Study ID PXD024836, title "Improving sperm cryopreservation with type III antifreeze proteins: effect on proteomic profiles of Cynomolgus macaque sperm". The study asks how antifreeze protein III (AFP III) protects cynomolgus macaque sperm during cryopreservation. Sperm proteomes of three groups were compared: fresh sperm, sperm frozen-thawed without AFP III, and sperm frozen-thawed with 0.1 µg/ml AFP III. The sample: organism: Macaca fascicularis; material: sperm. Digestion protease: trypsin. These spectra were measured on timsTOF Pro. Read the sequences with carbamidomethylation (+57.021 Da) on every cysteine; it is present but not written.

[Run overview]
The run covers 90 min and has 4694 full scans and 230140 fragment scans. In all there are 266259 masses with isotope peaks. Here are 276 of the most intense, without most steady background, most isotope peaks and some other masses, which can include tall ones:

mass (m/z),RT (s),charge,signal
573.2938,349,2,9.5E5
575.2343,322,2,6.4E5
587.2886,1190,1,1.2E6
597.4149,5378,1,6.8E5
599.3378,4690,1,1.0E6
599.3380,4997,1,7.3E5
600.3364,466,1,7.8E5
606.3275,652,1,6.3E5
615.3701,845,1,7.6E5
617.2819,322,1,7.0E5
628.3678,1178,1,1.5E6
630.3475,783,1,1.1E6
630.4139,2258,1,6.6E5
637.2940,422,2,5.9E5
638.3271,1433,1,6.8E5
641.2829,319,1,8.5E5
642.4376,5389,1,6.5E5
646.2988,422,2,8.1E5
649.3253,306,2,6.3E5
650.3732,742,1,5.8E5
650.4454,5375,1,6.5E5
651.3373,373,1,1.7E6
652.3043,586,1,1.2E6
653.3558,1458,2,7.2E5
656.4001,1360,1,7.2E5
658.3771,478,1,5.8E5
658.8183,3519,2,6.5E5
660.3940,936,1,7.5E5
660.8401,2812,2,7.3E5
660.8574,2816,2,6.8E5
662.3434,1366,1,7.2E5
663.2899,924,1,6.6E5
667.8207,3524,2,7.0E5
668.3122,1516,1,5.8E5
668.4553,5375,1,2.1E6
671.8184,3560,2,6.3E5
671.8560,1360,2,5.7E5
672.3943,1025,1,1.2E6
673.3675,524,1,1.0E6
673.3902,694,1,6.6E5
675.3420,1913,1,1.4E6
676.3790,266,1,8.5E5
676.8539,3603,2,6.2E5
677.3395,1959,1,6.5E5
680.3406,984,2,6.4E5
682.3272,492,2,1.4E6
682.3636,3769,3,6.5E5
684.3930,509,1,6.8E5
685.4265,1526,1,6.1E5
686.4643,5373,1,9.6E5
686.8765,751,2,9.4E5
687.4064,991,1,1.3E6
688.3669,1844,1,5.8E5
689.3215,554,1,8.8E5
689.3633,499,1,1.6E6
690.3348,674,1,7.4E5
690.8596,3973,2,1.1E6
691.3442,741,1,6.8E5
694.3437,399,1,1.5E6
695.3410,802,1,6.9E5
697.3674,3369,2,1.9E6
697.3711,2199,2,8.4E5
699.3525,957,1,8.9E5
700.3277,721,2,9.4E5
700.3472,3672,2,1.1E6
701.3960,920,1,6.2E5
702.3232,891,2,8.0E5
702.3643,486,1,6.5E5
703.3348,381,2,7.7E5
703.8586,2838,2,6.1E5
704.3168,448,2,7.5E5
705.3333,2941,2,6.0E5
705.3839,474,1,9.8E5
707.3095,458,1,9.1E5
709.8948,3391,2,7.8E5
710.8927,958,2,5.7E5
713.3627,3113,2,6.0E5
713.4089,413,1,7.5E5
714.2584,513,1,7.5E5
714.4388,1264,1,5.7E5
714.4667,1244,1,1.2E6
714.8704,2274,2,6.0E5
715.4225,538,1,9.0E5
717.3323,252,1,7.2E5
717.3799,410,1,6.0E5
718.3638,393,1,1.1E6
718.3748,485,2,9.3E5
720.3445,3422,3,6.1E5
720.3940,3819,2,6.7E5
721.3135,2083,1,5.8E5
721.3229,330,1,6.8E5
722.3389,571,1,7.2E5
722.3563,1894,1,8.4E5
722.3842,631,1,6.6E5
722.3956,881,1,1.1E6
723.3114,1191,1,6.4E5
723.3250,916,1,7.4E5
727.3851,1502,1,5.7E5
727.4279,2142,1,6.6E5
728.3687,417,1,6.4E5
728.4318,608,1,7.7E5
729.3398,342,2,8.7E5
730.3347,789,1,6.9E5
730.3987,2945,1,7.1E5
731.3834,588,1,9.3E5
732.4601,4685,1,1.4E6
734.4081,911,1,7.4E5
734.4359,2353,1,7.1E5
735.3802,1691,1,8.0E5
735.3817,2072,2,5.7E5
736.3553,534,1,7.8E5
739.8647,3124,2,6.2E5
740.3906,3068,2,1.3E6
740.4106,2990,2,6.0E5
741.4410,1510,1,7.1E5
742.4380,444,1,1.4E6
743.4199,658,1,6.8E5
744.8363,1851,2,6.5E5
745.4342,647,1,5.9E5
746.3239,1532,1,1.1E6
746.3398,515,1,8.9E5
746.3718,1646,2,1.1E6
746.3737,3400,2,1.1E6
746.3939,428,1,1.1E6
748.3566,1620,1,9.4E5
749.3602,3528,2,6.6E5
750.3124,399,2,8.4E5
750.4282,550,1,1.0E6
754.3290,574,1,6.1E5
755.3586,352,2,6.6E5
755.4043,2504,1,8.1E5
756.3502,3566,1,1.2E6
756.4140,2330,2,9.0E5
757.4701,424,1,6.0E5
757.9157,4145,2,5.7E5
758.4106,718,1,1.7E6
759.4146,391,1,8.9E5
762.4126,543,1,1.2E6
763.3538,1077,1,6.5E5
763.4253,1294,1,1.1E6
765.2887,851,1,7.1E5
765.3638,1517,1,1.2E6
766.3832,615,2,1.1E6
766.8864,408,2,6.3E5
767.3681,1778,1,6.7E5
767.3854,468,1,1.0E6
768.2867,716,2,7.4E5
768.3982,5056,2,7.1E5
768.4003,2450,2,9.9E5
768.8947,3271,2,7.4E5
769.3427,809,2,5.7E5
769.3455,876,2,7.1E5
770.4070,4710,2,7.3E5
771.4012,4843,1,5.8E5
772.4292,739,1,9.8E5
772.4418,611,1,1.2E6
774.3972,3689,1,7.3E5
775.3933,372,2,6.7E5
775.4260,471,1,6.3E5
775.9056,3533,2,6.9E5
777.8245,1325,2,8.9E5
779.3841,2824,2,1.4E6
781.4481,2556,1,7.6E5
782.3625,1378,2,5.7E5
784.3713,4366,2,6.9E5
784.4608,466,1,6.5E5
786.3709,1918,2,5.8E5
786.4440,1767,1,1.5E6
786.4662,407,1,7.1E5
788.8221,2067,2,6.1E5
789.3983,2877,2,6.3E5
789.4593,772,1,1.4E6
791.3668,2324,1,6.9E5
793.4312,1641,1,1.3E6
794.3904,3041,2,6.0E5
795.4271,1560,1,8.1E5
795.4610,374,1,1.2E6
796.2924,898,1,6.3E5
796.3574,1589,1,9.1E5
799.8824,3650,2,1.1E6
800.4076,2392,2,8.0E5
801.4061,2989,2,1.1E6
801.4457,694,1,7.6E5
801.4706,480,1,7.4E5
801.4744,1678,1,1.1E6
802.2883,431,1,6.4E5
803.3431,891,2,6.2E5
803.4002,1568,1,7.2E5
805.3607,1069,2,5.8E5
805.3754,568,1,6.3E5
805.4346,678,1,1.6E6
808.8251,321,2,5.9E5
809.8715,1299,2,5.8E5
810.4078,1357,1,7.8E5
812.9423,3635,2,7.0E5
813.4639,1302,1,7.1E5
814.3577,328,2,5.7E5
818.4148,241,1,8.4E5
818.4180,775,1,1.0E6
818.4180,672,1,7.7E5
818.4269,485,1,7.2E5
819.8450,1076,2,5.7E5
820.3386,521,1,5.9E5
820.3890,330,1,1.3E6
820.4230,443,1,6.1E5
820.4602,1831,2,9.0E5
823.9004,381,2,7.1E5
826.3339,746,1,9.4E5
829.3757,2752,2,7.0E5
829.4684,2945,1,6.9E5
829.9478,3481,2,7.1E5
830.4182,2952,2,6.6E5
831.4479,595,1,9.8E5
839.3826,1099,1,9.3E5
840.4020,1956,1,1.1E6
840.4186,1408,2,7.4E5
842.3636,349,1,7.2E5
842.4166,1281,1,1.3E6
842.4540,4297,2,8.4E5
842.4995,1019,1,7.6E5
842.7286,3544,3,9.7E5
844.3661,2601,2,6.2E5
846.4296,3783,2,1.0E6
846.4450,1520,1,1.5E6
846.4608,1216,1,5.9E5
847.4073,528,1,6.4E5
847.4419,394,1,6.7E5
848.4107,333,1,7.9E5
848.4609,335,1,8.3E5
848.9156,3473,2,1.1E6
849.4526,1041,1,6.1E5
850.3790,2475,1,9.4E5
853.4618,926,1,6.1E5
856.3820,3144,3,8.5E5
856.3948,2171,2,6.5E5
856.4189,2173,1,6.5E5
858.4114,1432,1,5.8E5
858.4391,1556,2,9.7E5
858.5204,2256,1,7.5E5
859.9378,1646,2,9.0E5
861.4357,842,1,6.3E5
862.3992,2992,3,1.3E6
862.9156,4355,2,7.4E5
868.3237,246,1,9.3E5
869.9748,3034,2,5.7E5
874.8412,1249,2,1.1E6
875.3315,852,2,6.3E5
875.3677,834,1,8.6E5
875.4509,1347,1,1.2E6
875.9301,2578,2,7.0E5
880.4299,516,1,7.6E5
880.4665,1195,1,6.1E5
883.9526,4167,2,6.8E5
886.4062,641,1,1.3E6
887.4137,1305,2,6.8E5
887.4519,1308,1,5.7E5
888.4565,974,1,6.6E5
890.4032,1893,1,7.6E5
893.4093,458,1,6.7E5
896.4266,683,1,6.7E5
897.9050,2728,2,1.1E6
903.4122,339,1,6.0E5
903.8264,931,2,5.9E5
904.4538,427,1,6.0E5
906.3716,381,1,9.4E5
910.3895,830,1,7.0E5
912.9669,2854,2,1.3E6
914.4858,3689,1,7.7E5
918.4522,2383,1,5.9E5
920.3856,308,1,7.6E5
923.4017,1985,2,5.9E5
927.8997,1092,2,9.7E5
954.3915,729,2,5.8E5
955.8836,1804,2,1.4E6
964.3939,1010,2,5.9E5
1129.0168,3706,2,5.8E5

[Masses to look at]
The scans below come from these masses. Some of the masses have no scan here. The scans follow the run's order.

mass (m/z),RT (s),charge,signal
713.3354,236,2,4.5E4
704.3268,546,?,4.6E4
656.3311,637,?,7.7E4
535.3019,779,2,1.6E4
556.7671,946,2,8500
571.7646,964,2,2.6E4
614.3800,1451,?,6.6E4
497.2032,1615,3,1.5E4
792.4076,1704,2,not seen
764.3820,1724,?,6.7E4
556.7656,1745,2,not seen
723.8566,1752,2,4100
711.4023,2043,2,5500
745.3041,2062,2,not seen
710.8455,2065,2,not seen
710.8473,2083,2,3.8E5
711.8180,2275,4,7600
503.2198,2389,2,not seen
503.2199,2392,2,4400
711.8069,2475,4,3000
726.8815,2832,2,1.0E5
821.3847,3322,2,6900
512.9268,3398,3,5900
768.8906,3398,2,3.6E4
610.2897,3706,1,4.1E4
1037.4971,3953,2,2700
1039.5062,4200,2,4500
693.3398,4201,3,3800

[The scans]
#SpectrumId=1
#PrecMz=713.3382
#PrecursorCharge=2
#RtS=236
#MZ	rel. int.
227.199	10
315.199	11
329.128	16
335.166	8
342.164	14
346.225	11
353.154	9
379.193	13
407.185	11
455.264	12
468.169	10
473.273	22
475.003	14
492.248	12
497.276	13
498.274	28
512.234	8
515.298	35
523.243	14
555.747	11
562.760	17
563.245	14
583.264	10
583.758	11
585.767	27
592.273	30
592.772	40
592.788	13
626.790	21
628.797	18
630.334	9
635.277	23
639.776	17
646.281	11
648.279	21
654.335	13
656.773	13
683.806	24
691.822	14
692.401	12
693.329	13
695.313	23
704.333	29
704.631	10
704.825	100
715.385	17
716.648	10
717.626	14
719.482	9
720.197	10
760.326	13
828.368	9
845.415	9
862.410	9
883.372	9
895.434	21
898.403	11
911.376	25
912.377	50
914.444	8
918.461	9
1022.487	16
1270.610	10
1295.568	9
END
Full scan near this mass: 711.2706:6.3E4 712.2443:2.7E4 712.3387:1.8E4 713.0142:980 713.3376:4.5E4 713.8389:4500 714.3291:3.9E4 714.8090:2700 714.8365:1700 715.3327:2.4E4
Matches:
1. IEGGHSNTDRPSR (0.80)
2. something else (0.20)
Marked peaks: 498.274: y4-NH3, 515.298: y4, 563.245: b6-H2O, 583.264: y11-H2O(2+), 583.758: y11-NH3(2+), 592.273: y11(2+), 592.772: y11(2+) M+1, 630.334: y5, 648.279: y12-NH3(2+), 695.313: b7, 704.333: prec-H2O(2+), 704.825: prec-NH3(2+), 845.415: y7, 911.376: b9, 914.444: y8-H2O, 1295.568: y12-NH3

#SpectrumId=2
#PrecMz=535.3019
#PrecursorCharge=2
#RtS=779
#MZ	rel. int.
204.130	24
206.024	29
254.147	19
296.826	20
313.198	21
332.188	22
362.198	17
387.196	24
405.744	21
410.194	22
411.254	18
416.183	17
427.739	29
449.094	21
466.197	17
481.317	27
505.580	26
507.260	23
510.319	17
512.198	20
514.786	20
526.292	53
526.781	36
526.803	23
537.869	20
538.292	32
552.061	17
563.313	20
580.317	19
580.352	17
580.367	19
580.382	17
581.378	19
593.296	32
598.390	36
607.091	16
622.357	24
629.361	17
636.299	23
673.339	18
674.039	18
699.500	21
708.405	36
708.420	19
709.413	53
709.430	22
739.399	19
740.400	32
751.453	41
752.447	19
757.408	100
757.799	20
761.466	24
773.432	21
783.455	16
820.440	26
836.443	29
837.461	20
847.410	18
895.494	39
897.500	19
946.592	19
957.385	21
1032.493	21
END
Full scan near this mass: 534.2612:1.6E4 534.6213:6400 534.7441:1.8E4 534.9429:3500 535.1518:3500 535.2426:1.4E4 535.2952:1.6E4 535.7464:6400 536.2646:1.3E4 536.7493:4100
Matches: no peptide assigned

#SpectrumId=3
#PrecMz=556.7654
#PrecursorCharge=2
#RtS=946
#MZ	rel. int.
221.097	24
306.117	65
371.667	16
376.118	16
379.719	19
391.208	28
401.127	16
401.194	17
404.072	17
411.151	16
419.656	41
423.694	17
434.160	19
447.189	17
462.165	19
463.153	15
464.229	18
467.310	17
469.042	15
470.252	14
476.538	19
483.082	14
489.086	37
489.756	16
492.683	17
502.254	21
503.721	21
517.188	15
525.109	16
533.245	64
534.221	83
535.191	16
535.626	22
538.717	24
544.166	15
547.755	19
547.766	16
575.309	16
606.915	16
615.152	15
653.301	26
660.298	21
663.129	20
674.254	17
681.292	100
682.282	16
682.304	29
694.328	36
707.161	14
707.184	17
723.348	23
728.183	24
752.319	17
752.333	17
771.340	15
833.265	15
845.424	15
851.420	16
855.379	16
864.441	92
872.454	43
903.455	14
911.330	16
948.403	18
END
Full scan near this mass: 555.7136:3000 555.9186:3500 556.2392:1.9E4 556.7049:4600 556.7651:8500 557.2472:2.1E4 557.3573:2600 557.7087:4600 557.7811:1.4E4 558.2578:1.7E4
Matches:
1. (pyro)-QHGLDFAVDK (0.99)
Marked peaks: 306.117: b3, 401.194: b4-H2O, 534.221: b5, 547.766: prec-H2O(2+), 653.301: a6, 681.292: b6, 694.328: y6, 752.333: b7, 851.420: b8, 864.441: y8, 948.403: b9-H2O

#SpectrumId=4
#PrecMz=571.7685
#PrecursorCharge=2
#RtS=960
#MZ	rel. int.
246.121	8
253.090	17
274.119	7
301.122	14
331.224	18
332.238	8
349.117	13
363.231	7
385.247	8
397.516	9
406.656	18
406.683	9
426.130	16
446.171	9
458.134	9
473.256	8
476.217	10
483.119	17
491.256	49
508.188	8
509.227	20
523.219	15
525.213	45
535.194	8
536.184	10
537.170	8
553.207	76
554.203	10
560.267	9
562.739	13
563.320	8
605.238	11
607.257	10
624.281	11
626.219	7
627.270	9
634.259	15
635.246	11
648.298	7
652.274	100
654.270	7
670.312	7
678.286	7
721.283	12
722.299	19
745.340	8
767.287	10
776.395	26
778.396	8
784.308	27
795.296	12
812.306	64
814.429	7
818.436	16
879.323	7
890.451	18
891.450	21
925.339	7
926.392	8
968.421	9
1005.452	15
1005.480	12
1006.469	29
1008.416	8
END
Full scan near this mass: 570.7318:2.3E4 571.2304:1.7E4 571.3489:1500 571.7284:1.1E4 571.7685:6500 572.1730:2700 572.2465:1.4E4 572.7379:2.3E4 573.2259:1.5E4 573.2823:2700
Matches:
1. HDNWVCLAK (0.98)
Marked peaks: 253.090: b2, 331.224: y3, 349.117: b3-H2O, 406.656: b6(2+), 491.256: y4, 525.213: a4, 535.194: b4-H2O, 536.184: b4-NH3, 553.207: b4, 624.281: a5, 634.259: b5-H2O, 635.246: b5-NH3, 652.274: b5, 776.395: y6, 784.308: a6, 812.306: b6, 890.451: y7, 1005.480: y8

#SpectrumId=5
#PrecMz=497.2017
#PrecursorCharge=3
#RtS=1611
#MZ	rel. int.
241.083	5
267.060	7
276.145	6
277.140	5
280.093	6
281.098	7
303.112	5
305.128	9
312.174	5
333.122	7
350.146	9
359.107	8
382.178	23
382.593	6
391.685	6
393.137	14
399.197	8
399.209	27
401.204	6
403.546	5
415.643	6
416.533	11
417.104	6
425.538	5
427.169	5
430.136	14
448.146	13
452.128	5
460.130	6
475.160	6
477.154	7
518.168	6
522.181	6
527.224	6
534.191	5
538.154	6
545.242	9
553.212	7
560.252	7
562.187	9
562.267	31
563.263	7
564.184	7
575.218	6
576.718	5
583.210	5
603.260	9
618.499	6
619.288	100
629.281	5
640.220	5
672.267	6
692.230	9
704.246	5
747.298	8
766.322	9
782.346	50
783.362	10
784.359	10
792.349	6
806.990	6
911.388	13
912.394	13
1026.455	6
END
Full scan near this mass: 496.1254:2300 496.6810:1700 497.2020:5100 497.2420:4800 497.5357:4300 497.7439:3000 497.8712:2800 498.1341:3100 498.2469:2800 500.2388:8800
Matches:
1. WYDNEYGYSHR (0.99)
Marked peaks: 312.174: y2, 350.146: b2, 382.178: y3-NH3, 393.137: YDN internal, 399.209: y3, 522.181: YDNE internal, 545.242: y4-NH3, 562.187: b4-NH3, 562.267: y4, 619.288: y5, 782.346: y6, 911.388: y7, 912.394: y7 M+1

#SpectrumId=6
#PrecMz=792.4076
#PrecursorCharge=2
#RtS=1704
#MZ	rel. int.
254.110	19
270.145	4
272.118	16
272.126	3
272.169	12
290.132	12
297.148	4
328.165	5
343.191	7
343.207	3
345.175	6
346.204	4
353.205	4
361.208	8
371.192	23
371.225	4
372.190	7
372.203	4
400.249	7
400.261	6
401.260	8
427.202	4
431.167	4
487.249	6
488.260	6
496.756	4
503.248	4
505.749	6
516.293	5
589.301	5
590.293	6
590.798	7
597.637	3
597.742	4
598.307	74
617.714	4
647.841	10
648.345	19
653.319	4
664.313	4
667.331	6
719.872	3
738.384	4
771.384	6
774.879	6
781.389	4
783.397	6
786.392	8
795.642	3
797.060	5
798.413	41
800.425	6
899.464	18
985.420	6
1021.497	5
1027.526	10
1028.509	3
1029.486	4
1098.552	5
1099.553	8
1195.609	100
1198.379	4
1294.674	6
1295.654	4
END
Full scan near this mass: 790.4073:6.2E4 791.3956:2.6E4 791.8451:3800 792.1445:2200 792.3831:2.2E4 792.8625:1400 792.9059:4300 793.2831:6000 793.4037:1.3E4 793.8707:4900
Matches:
1. STTVPAQTPWDKPR (0.99)
Marked peaks: 272.118: b3-H2O, 272.169: y2, 290.132: b3, 371.192: b4-H2O, 400.261: y3, 505.749: y8-NH3(2+), 589.301: y10-H2O(2+), 598.307: y10(2+), 647.841: y11(2+), 667.331: b7-H2O, 781.389: y6-NH3, 783.397: prec-H2O(2+), 786.392: b8, 798.413: y6, 899.464: y7, 1027.526: y8, 1098.552: y9, 1195.609: y10, 1294.674: y11

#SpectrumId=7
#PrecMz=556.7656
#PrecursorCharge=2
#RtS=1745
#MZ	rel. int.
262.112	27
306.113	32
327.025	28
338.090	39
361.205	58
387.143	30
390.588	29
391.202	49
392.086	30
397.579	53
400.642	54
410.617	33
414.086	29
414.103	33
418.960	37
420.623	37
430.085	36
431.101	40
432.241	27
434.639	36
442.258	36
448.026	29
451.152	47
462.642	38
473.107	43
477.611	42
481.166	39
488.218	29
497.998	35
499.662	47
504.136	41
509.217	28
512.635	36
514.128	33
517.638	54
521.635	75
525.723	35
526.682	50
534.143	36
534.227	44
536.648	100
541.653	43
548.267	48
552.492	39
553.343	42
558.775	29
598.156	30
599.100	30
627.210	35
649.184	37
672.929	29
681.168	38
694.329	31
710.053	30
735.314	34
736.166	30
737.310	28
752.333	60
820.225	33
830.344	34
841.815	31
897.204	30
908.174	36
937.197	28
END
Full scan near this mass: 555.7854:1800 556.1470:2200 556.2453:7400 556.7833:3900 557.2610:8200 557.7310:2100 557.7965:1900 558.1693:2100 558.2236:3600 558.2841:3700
Matches:
1. Q(-nh3)HGLDFAVDK (0.35)
2. something else (0.65)
Marked peaks: 306.113: b3, 361.205: y3, 432.241: y4, 534.227: b5, 694.329: y6, 752.333: b7

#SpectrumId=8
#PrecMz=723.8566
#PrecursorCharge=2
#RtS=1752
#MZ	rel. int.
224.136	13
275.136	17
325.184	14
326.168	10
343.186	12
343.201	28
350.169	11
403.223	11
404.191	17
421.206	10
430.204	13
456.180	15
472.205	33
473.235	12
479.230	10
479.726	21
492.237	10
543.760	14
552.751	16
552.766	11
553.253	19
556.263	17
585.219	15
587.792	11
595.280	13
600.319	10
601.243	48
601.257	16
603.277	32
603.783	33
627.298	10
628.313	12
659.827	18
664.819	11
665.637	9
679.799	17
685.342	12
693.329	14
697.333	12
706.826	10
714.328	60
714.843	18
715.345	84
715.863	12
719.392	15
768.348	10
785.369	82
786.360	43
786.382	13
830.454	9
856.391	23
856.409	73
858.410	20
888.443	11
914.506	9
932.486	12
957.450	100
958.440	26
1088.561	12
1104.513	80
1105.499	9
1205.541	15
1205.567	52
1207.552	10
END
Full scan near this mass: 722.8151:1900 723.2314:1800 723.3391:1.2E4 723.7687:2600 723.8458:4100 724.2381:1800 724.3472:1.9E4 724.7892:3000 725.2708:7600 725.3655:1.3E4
Matches:
1. QLTFTAALEHCR (0.99)
Marked peaks: 224.136: b2-H2O, 325.184: b3-H2O, 326.168: b3-NH3, 343.201: b3, 350.169: TFT internal, 421.206: TFTA internal, 472.205: y3, 473.235: b4-NH3, 479.230: y8(2+), 543.760: y9-H2O(2+), 552.766: y9(2+), 601.257: y4, 603.277: y10(2+), 603.783: y10(2+) M+1, 659.827: y11(2+), 714.328: y5, 714.843: prec-H2O(2+), 715.345: prec-NH3(2+), 768.348: y6-NH3, 785.369: y6, 856.409: y7, 957.450: y8, 1104.513: y9, 1205.567: y10

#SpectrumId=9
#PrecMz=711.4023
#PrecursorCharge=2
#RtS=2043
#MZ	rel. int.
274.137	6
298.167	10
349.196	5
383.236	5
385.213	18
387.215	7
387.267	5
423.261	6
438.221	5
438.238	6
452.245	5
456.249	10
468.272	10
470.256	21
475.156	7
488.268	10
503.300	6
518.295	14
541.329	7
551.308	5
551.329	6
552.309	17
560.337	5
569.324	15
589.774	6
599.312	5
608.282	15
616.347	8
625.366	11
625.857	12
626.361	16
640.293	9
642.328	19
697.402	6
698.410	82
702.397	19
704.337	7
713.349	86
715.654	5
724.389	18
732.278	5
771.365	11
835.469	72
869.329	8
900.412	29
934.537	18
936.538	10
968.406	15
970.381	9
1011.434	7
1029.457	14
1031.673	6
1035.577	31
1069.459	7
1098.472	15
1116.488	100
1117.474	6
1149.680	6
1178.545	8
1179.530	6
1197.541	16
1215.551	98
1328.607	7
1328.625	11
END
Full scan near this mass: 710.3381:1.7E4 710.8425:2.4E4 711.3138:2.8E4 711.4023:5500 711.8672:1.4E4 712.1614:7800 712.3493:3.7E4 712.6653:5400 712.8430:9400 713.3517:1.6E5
Matches:
1. TATLTVHPVDVLR (0.99)
Marked peaks: 274.137: b3, 387.215: b4, 387.267: y3, 470.256: b5-H2O, 488.268: b5, 518.295: y9(2+), 569.324: b6-H2O, 616.347: y11-H2O(2+), 625.366: y11(2+), 698.410: y6, 702.397: prec-H2O(2+), 724.389: b7, 835.469: y7, 934.537: y8, 1035.577: y9

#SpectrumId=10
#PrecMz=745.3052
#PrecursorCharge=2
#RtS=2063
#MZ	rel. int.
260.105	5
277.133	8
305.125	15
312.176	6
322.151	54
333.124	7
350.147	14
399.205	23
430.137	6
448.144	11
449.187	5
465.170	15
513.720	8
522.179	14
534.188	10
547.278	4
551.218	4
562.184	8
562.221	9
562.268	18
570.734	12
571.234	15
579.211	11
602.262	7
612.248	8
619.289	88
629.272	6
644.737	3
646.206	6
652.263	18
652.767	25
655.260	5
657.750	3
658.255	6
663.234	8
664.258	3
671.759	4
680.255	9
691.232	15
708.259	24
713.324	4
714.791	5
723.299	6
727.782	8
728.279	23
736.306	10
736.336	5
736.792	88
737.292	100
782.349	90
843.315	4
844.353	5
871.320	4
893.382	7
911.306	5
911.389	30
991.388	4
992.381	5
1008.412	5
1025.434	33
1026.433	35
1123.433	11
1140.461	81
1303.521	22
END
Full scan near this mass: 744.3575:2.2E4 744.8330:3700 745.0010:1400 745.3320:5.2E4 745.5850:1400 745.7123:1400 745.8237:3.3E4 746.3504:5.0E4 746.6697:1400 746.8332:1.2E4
The same neutral mass as scan 5, in a different charge state, but 8 min later. Recurring here: that scan's b2, y2, y3, y4, y5, y6 and y7.
Matches:
1. WYDNEYGYSHR (0.99)
Marked peaks: 312.176: y2, 322.151: a2, 350.147: b2, 399.205: y3, 465.170: b3, 522.179: YDNE internal, 551.218: a4, 562.184: b4-NH3, 562.221: y9-NH3(2+), 562.268: y4, 570.734: y9(2+), 571.234: y9(2+) M+1, 579.211: b4, 602.262: y5-NH3, 619.289: y5, 652.263: y10(2+), 652.767: y10(2+) M+1, 658.255: b10(2+), 691.232: b5-NH3, 708.259: b5, 736.306: prec-H2O(2+), 736.792: prec-NH3(2+), 737.292: prec-NH3(2+) M+1, 782.349: y6, 871.320: b6, 893.382: y7-H2O, 911.306: b7-NH3, 911.389: y7, 1008.412: y8-NH3, 1025.434: y8, 1026.433: y8 M+1, 1123.433: y9-NH3, 1140.461: y9, 1303.521: y10

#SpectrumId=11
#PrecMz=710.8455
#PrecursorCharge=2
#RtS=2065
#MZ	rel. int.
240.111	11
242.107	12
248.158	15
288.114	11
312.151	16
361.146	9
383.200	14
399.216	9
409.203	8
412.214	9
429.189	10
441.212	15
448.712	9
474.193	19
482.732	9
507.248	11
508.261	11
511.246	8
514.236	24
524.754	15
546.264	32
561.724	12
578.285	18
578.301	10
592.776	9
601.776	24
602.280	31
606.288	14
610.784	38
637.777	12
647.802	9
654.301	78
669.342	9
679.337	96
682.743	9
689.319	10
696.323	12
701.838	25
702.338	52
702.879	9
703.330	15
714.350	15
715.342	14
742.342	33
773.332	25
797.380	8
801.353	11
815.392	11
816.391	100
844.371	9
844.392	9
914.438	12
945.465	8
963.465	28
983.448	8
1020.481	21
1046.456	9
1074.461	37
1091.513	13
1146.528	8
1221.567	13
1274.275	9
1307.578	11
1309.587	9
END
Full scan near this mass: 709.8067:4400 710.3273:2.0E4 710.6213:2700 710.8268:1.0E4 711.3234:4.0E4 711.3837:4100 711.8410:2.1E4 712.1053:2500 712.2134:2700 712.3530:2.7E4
Matches:
1. LSEAGFHTACVTK (0.99)
Marked peaks: 248.158: y2, 288.114: SEA internal, 312.151: b3-H2O, 448.712: b9-H2O(2+), 507.248: y4, 546.264: y10(2+), 578.301: y5, 601.776: y11-H2O(2+), 602.280: y11-NH3(2+), 610.784: y11(2+), 654.301: y12(2+), 679.337: y6, 701.838: prec-H2O(2+), 702.338: prec-NH3(2+), 714.350: a7, 742.342: b7, 816.391: y7, 914.438: b9, 945.465: y8-H2O, 963.465: y8, 1020.481: y9, 1046.456: a10, 1074.461: b10, 1091.513: y10, 1307.578: y12

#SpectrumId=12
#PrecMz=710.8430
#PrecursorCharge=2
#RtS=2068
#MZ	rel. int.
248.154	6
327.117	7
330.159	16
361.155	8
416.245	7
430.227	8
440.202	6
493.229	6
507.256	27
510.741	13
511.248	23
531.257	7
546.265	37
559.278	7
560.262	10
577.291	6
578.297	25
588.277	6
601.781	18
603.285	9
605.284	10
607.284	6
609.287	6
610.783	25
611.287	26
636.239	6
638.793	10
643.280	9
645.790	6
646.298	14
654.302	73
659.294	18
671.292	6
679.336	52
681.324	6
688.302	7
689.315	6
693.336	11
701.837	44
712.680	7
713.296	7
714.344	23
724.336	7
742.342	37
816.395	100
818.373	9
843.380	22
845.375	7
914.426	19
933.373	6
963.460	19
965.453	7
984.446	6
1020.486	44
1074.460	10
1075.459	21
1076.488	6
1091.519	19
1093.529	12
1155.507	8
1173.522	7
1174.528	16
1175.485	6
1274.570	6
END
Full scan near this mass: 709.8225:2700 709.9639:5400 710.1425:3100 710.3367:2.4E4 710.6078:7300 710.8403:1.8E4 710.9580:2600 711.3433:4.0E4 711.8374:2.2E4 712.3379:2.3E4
Same precursor as scan 11 and at about the same time. The peaks in common include scan 11's y6, y7, y8, y9, y10, y10(2+), y11(2+) and y12(2+).
Matches:
1. LSEAGFHTACVTK (0.99)
Marked peaks: 248.154: y2, 330.159: b3, 440.202: b5-H2O, 507.256: y4, 510.741: y9(2+), 546.265: y10(2+), 577.291: a6, 578.297: y5, 601.781: y11-H2O(2+), 605.284: b6, 610.783: y11(2+), 611.287: y11(2+) M+1, 645.790: y12-NH3(2+), 654.302: y12(2+), 679.336: y6, 701.837: prec-H2O(2+), 714.344: a7, 724.336: b7-H2O, 742.342: b7, 816.395: y7, 843.380: b8, 914.426: b9, 963.460: y8, 1020.486: y9, 1074.460: b10, 1091.519: y10, 1155.507: b11-H2O, 1173.522: b11, 1274.570: b12

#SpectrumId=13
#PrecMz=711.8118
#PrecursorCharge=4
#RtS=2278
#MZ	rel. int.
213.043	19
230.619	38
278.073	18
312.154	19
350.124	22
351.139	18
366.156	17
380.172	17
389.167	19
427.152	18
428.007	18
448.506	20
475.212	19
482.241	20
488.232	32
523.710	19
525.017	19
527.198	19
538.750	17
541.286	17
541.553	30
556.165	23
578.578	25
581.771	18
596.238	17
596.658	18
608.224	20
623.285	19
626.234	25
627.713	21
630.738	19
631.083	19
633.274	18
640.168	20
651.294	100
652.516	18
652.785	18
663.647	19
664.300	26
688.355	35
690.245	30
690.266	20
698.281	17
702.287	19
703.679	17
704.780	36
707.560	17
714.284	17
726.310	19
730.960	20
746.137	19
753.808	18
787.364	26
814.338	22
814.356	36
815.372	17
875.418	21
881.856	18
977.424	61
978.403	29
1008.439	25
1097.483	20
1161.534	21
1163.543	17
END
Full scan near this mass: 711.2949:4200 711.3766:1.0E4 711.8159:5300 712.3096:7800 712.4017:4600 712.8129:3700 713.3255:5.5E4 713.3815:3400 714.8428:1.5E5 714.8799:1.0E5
Matches:
1. HGHGVYYYVNNDTYTGEWFTHQR (0.90)
Marked peaks: 389.167: b4, 488.232: b5, 538.750: b9(2+), 541.286: y4, 623.285: y15(3+), 651.294: b6, 652.785: b11(2+), 688.355: y5, 707.560: prec-NH3(4+), 814.356: b7, 977.424: b8, 1097.483: y17(2+), 1161.534: y9

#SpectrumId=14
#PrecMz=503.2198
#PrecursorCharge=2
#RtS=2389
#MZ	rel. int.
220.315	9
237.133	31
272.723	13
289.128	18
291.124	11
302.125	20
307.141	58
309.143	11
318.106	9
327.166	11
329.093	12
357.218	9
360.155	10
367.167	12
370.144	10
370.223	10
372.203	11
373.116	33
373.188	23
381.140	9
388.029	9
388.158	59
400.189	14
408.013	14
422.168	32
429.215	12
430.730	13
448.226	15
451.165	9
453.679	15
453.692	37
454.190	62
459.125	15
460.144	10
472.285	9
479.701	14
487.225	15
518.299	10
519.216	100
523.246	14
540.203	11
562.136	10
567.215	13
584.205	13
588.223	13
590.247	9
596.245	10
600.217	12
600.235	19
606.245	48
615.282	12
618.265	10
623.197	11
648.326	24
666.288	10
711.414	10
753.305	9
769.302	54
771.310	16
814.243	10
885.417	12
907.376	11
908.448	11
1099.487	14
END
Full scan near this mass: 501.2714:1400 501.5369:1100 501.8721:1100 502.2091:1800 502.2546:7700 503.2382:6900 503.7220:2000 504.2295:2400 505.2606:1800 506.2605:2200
Matches:
1. VHYSPDCK (0.99)
Marked peaks: 237.133: b2, 289.128: y2-H2O, 307.141: y2, 372.203: a3, 373.116: PDC internal, 388.158: HYS internal, 400.189: b3, 422.168: y3, 453.692: y7(2+), 460.144: SPDC internal, 487.225: b4, 519.216: y4, 606.245: y5, 769.302: y6

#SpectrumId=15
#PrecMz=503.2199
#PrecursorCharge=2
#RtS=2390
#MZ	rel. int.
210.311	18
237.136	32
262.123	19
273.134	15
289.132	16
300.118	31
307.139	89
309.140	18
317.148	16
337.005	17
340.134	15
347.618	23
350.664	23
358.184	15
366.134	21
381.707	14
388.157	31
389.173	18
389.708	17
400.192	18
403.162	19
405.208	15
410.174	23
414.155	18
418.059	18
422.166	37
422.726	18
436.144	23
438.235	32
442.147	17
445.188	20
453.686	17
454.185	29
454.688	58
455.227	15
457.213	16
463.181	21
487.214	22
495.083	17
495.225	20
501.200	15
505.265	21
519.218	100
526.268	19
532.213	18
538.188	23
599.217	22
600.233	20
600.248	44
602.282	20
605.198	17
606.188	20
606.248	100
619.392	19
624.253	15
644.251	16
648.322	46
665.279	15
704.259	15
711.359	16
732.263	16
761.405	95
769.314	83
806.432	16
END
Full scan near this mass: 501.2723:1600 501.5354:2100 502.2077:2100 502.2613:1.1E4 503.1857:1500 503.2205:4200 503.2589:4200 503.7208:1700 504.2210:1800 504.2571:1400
The same precursor as scan 14 and at about the same time. Shared peaks include scan 14's b2, b3, y2, y3, y4, y5, y6 and y7(2+).
Matches:
1. VHYSPDCK (0.99)
Marked peaks: 237.136: b2, 289.132: y2-H2O, 300.118: SPD internal, 307.139: y2, 388.157: HYS internal, 400.192: b3, 422.166: y3, 453.686: y7(2+), 463.181: YSPD internal, 501.200: y4-H2O, 519.218: y4, 606.248: y5, 769.314: y6

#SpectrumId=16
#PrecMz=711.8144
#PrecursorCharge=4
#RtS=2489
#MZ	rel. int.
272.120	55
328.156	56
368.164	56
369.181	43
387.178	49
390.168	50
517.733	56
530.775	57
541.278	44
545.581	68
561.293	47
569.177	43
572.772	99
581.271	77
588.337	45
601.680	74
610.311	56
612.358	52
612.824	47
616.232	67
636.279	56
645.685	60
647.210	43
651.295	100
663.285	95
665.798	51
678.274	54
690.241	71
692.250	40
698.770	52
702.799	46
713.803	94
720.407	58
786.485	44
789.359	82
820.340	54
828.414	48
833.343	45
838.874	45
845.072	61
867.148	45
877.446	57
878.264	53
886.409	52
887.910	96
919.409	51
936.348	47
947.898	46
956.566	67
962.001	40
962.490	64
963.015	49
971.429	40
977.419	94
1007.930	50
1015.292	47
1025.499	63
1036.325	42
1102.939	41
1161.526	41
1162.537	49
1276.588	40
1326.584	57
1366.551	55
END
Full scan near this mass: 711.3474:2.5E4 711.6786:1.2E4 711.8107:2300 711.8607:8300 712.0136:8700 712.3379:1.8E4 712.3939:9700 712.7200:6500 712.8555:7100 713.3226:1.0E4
The same precursor as scan 13, but 4 min later. The peaks in common include that scan's b6, b8, y4 and y9.
Matches:
1. HGHGVYYYVNNDTYTGEWFTHQR (0.60)
2. something else (0.40)
Marked peaks: 272.120: b7(3+), 541.278: y4, 581.271: y9(2+), 651.295: b6, 833.343: b14-H2O(2+), 977.419: b8, 1161.526: y9, 1162.537: y9 M+1

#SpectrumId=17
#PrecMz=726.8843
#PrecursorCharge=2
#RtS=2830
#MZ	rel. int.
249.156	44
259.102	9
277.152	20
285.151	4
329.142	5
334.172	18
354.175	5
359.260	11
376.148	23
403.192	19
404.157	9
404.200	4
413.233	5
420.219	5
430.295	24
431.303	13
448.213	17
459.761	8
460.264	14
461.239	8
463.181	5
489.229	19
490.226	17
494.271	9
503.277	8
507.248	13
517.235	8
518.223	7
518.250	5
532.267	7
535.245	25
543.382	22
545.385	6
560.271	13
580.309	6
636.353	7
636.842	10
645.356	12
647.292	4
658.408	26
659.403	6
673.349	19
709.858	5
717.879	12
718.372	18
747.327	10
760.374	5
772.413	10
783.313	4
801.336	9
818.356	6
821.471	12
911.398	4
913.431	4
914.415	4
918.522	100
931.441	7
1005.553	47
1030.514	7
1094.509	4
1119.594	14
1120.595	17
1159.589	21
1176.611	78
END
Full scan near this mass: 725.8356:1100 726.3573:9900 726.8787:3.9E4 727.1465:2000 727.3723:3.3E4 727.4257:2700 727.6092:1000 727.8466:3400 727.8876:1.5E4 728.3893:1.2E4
Matches:
1. YLGNSPYDIALVK (0.99)
Marked peaks: 249.156: a2, 259.102: GNS internal, 277.152: b2, 285.151: LGN internal, 334.172: b3, 359.260: y3, 376.148: PYD internal, 413.233: DIAL internal, 420.219: a4, 430.295: y4, 448.213: b4, 459.761: y8(2+), 463.181: SPYD internal, 489.229: PYDI internal, 494.271: y9-H2O(2+), 503.277: y9(2+), 507.248: a5, 517.235: b5-H2O, 518.223: b5-NH3, 535.245: b5, 543.382: y5, 636.353: y12-H2O(2+), 636.842: y12-NH3(2+), 645.356: y12(2+), 658.408: y6, 673.349: PYDIAL internal, 717.879: prec-H2O(2+), 718.372: prec-NH3(2+), 821.471: y7, 918.522: y8, 1005.553: y9, 1094.509: b10, 1119.594: y10, 1120.595: y10 M+1, 1159.589: y11-NH3, 1176.611: y11

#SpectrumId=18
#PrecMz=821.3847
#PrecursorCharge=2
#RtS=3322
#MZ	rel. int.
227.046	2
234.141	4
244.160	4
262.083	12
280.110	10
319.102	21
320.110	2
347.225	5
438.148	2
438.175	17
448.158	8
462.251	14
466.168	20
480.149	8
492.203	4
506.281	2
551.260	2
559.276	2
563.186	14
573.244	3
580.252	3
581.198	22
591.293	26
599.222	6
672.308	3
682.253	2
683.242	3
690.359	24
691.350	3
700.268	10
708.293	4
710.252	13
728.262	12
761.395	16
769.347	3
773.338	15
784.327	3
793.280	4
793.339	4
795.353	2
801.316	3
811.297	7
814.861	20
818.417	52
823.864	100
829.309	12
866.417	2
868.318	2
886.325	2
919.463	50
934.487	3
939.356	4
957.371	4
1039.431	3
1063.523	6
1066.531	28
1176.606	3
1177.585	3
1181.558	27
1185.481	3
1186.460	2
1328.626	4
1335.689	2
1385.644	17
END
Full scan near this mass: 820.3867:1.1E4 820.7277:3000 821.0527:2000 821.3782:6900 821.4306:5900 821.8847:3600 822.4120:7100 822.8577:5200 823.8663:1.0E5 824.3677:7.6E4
Matches:
1. CFSALELDEAYVPK (0.35)
2. something else (0.65)
Marked peaks: 244.160: y2, 280.110: a2, 438.175: a4, 448.158: b4-H2O, 466.168: b4, 708.293: b6, 934.487: y8, 1063.523: y9, 1176.606: y10

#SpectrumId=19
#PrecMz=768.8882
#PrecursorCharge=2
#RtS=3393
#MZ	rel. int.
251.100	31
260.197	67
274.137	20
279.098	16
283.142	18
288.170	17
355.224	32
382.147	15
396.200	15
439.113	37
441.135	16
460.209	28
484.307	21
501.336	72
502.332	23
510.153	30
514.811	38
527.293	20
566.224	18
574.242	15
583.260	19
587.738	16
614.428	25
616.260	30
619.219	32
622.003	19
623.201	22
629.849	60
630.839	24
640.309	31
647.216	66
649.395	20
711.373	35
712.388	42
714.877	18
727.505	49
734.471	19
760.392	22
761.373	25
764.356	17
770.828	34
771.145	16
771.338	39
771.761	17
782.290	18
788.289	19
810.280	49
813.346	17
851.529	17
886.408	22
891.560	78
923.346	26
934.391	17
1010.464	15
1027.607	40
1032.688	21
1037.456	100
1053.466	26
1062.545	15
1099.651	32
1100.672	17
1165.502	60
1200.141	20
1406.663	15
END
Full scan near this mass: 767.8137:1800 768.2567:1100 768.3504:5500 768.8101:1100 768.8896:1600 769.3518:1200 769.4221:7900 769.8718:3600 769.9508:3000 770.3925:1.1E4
Matches:
1. DYCAHYLIQLLK (0.99)
Marked peaks: 251.100: a2, 260.197: y2, 279.098: b2, 484.307: y4-NH3, 501.336: y4, 510.153: b4, 527.293: HYLI internal, 574.242: b9-NH3(2+), 614.428: y5, 629.849: y10(2+), 647.216: b5, 711.373: y11(2+), 727.505: y6, 760.392: prec-NH3(2+), 782.290: a6, 810.280: b6, 1027.607: y8

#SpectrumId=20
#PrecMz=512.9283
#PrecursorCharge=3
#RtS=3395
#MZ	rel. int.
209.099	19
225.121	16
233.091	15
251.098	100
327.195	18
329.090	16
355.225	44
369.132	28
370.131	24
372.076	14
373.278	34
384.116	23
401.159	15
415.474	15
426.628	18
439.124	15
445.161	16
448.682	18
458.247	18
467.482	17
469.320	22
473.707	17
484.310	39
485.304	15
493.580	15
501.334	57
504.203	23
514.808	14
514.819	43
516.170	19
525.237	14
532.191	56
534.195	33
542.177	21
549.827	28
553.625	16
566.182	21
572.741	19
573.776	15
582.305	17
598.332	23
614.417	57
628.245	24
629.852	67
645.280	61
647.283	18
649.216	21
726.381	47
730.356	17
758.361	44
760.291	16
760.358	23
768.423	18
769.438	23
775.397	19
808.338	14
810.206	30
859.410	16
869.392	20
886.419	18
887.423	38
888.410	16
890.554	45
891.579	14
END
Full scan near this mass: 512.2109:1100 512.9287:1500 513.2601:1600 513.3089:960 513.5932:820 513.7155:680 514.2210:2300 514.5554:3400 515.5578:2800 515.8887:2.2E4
Same neutral mass as scan 19, at another charge and at about the same time. Recurring here: that scan's y4, y5 and y10(2+).
Matches:
1. DYCAHYLIQLLK (0.99)
Marked peaks: 251.098: a2, 369.132: CAH internal, 373.278: y3, 439.124: b3, 484.310: y4-NH3, 501.334: y4, 532.191: YCAH internal, 549.827: y9(2+), 614.417: y5, 629.852: y10(2+), 890.554: y7

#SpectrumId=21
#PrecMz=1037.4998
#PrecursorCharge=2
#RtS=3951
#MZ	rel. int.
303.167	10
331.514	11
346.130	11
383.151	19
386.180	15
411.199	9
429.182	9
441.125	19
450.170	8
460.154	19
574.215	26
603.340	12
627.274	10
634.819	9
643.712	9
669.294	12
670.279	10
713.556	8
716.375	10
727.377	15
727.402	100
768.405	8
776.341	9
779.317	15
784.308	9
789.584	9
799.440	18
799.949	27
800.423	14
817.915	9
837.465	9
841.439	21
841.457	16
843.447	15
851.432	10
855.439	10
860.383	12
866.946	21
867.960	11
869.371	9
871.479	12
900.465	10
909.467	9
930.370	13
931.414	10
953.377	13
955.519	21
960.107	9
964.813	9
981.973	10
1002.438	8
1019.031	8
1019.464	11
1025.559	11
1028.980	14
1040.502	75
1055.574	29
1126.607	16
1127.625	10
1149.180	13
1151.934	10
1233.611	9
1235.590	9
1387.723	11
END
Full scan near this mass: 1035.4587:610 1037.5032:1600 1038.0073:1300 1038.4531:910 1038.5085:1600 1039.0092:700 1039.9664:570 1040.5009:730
Matches:
1. EESMPINFATLNPQEVVR (0.90)
Marked peaks: 346.130: b3, 574.215: b5, 669.294: b6-H2O, 727.402: y6, 784.308: b7-NH3, 799.440: y14(2+), 841.457: y7, 1002.438: b9-NH3, 1019.464: b9, 1055.574: y9, 1126.607: y10, 1387.723: y12

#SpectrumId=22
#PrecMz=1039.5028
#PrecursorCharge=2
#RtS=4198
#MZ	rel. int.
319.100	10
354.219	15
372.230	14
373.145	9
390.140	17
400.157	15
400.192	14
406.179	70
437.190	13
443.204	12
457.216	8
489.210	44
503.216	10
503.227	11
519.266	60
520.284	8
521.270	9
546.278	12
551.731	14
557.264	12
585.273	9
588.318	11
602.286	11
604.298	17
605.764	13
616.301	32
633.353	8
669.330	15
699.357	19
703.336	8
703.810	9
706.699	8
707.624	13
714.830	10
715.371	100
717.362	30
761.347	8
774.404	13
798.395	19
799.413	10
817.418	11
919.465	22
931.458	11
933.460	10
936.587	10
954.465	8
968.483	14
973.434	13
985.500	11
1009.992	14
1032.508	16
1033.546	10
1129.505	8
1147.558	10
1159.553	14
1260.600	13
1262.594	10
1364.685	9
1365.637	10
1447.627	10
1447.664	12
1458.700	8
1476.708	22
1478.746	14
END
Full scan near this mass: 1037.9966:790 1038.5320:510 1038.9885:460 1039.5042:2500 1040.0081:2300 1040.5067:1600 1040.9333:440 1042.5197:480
Matches:
1. VACSALITDDLTDAIICAR (0.99)
Marked peaks: 390.140: ACSA internal, 400.157: b4-H2O, 406.179: y3, 489.210: b5, 519.266: y4, 602.286: b6, 715.371: b7, 798.395: b8-H2O, 919.465: y8, 931.458: b9, 954.465: y17(2+), 1147.558: y10, 1159.553: b11, 1260.600: b12, 1262.594: y11, 1458.700: y13-H2O, 1476.708: y13

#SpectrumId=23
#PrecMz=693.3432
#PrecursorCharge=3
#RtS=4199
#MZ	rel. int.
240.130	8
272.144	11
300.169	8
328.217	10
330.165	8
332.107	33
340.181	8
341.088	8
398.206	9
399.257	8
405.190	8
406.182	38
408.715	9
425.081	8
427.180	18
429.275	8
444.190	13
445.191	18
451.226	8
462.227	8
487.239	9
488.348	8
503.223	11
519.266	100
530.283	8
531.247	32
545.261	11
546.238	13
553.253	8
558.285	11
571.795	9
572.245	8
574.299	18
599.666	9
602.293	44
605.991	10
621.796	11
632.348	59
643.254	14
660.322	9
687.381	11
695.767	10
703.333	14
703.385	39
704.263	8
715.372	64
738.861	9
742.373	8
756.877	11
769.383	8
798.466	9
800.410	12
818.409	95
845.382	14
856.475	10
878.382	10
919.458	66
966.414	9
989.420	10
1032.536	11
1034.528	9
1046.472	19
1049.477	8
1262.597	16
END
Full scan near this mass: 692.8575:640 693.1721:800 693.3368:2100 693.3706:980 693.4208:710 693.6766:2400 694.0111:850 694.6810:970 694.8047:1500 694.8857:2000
Same neutral mass as scan 22, at another charge and at about the same time. Shared peaks include scan 22's b6, b7, y3, y4, y8 and y11.
Matches:
1. VACSALITDDLTDAIICAR (0.99)
Marked peaks: 328.217: LIT internal, 330.165: ITD internal, 332.107: TDD internal, 399.257: ALIT internal, 406.182: y3, 445.191: ITDD internal, 451.226: y8-H2O(2+), 519.266: y4, 574.299: a6, 602.293: b6, 632.348: y5, 687.381: a7, 703.385: y6, 715.372: b7, 738.861: y13(2+), 800.410: y7-H2O, 818.409: y7, 919.458: y8, 1032.536: y9, 1046.472: b10, 1262.597: y11

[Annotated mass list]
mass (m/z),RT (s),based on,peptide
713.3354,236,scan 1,IEGGHSNTDRPSR (uncertain)
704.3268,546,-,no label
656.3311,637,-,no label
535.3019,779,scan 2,no label
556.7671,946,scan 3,(pyro)-QHGLDFAVDK
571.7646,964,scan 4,HDNWVCLAK
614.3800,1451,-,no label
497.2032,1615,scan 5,WYDNEYGYSHR
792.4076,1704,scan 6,STTVPAQTPWDKPR
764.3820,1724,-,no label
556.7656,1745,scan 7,Q(-nh3)HGLDFAVDK (only a guess)
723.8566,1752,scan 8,QLTFTAALEHCR
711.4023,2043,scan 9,TATLTVHPVDVLR
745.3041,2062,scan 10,WYDNEYGYSHR
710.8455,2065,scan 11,LSEAGFHTACVTK
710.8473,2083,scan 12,LSEAGFHTACVTK
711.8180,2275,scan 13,HGHGVYYYVNNDTYTGEWFTHQR
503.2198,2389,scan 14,VHYSPDCK
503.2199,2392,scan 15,VHYSPDCK
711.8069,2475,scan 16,HGHGVYYYVNNDTYTGEWFTHQR (uncertain)
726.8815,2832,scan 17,YLGNSPYDIALVK
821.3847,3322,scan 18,CFSALELDEAYVPK (only a guess)
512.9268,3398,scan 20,DYCAHYLIQLLK
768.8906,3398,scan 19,DYCAHYLIQLLK
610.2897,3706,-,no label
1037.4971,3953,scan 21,EESMPINFATLNPQEVVR
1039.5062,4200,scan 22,VACSALITDDLTDAIICAR
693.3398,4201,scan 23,VACSALITDDLTDAIICAR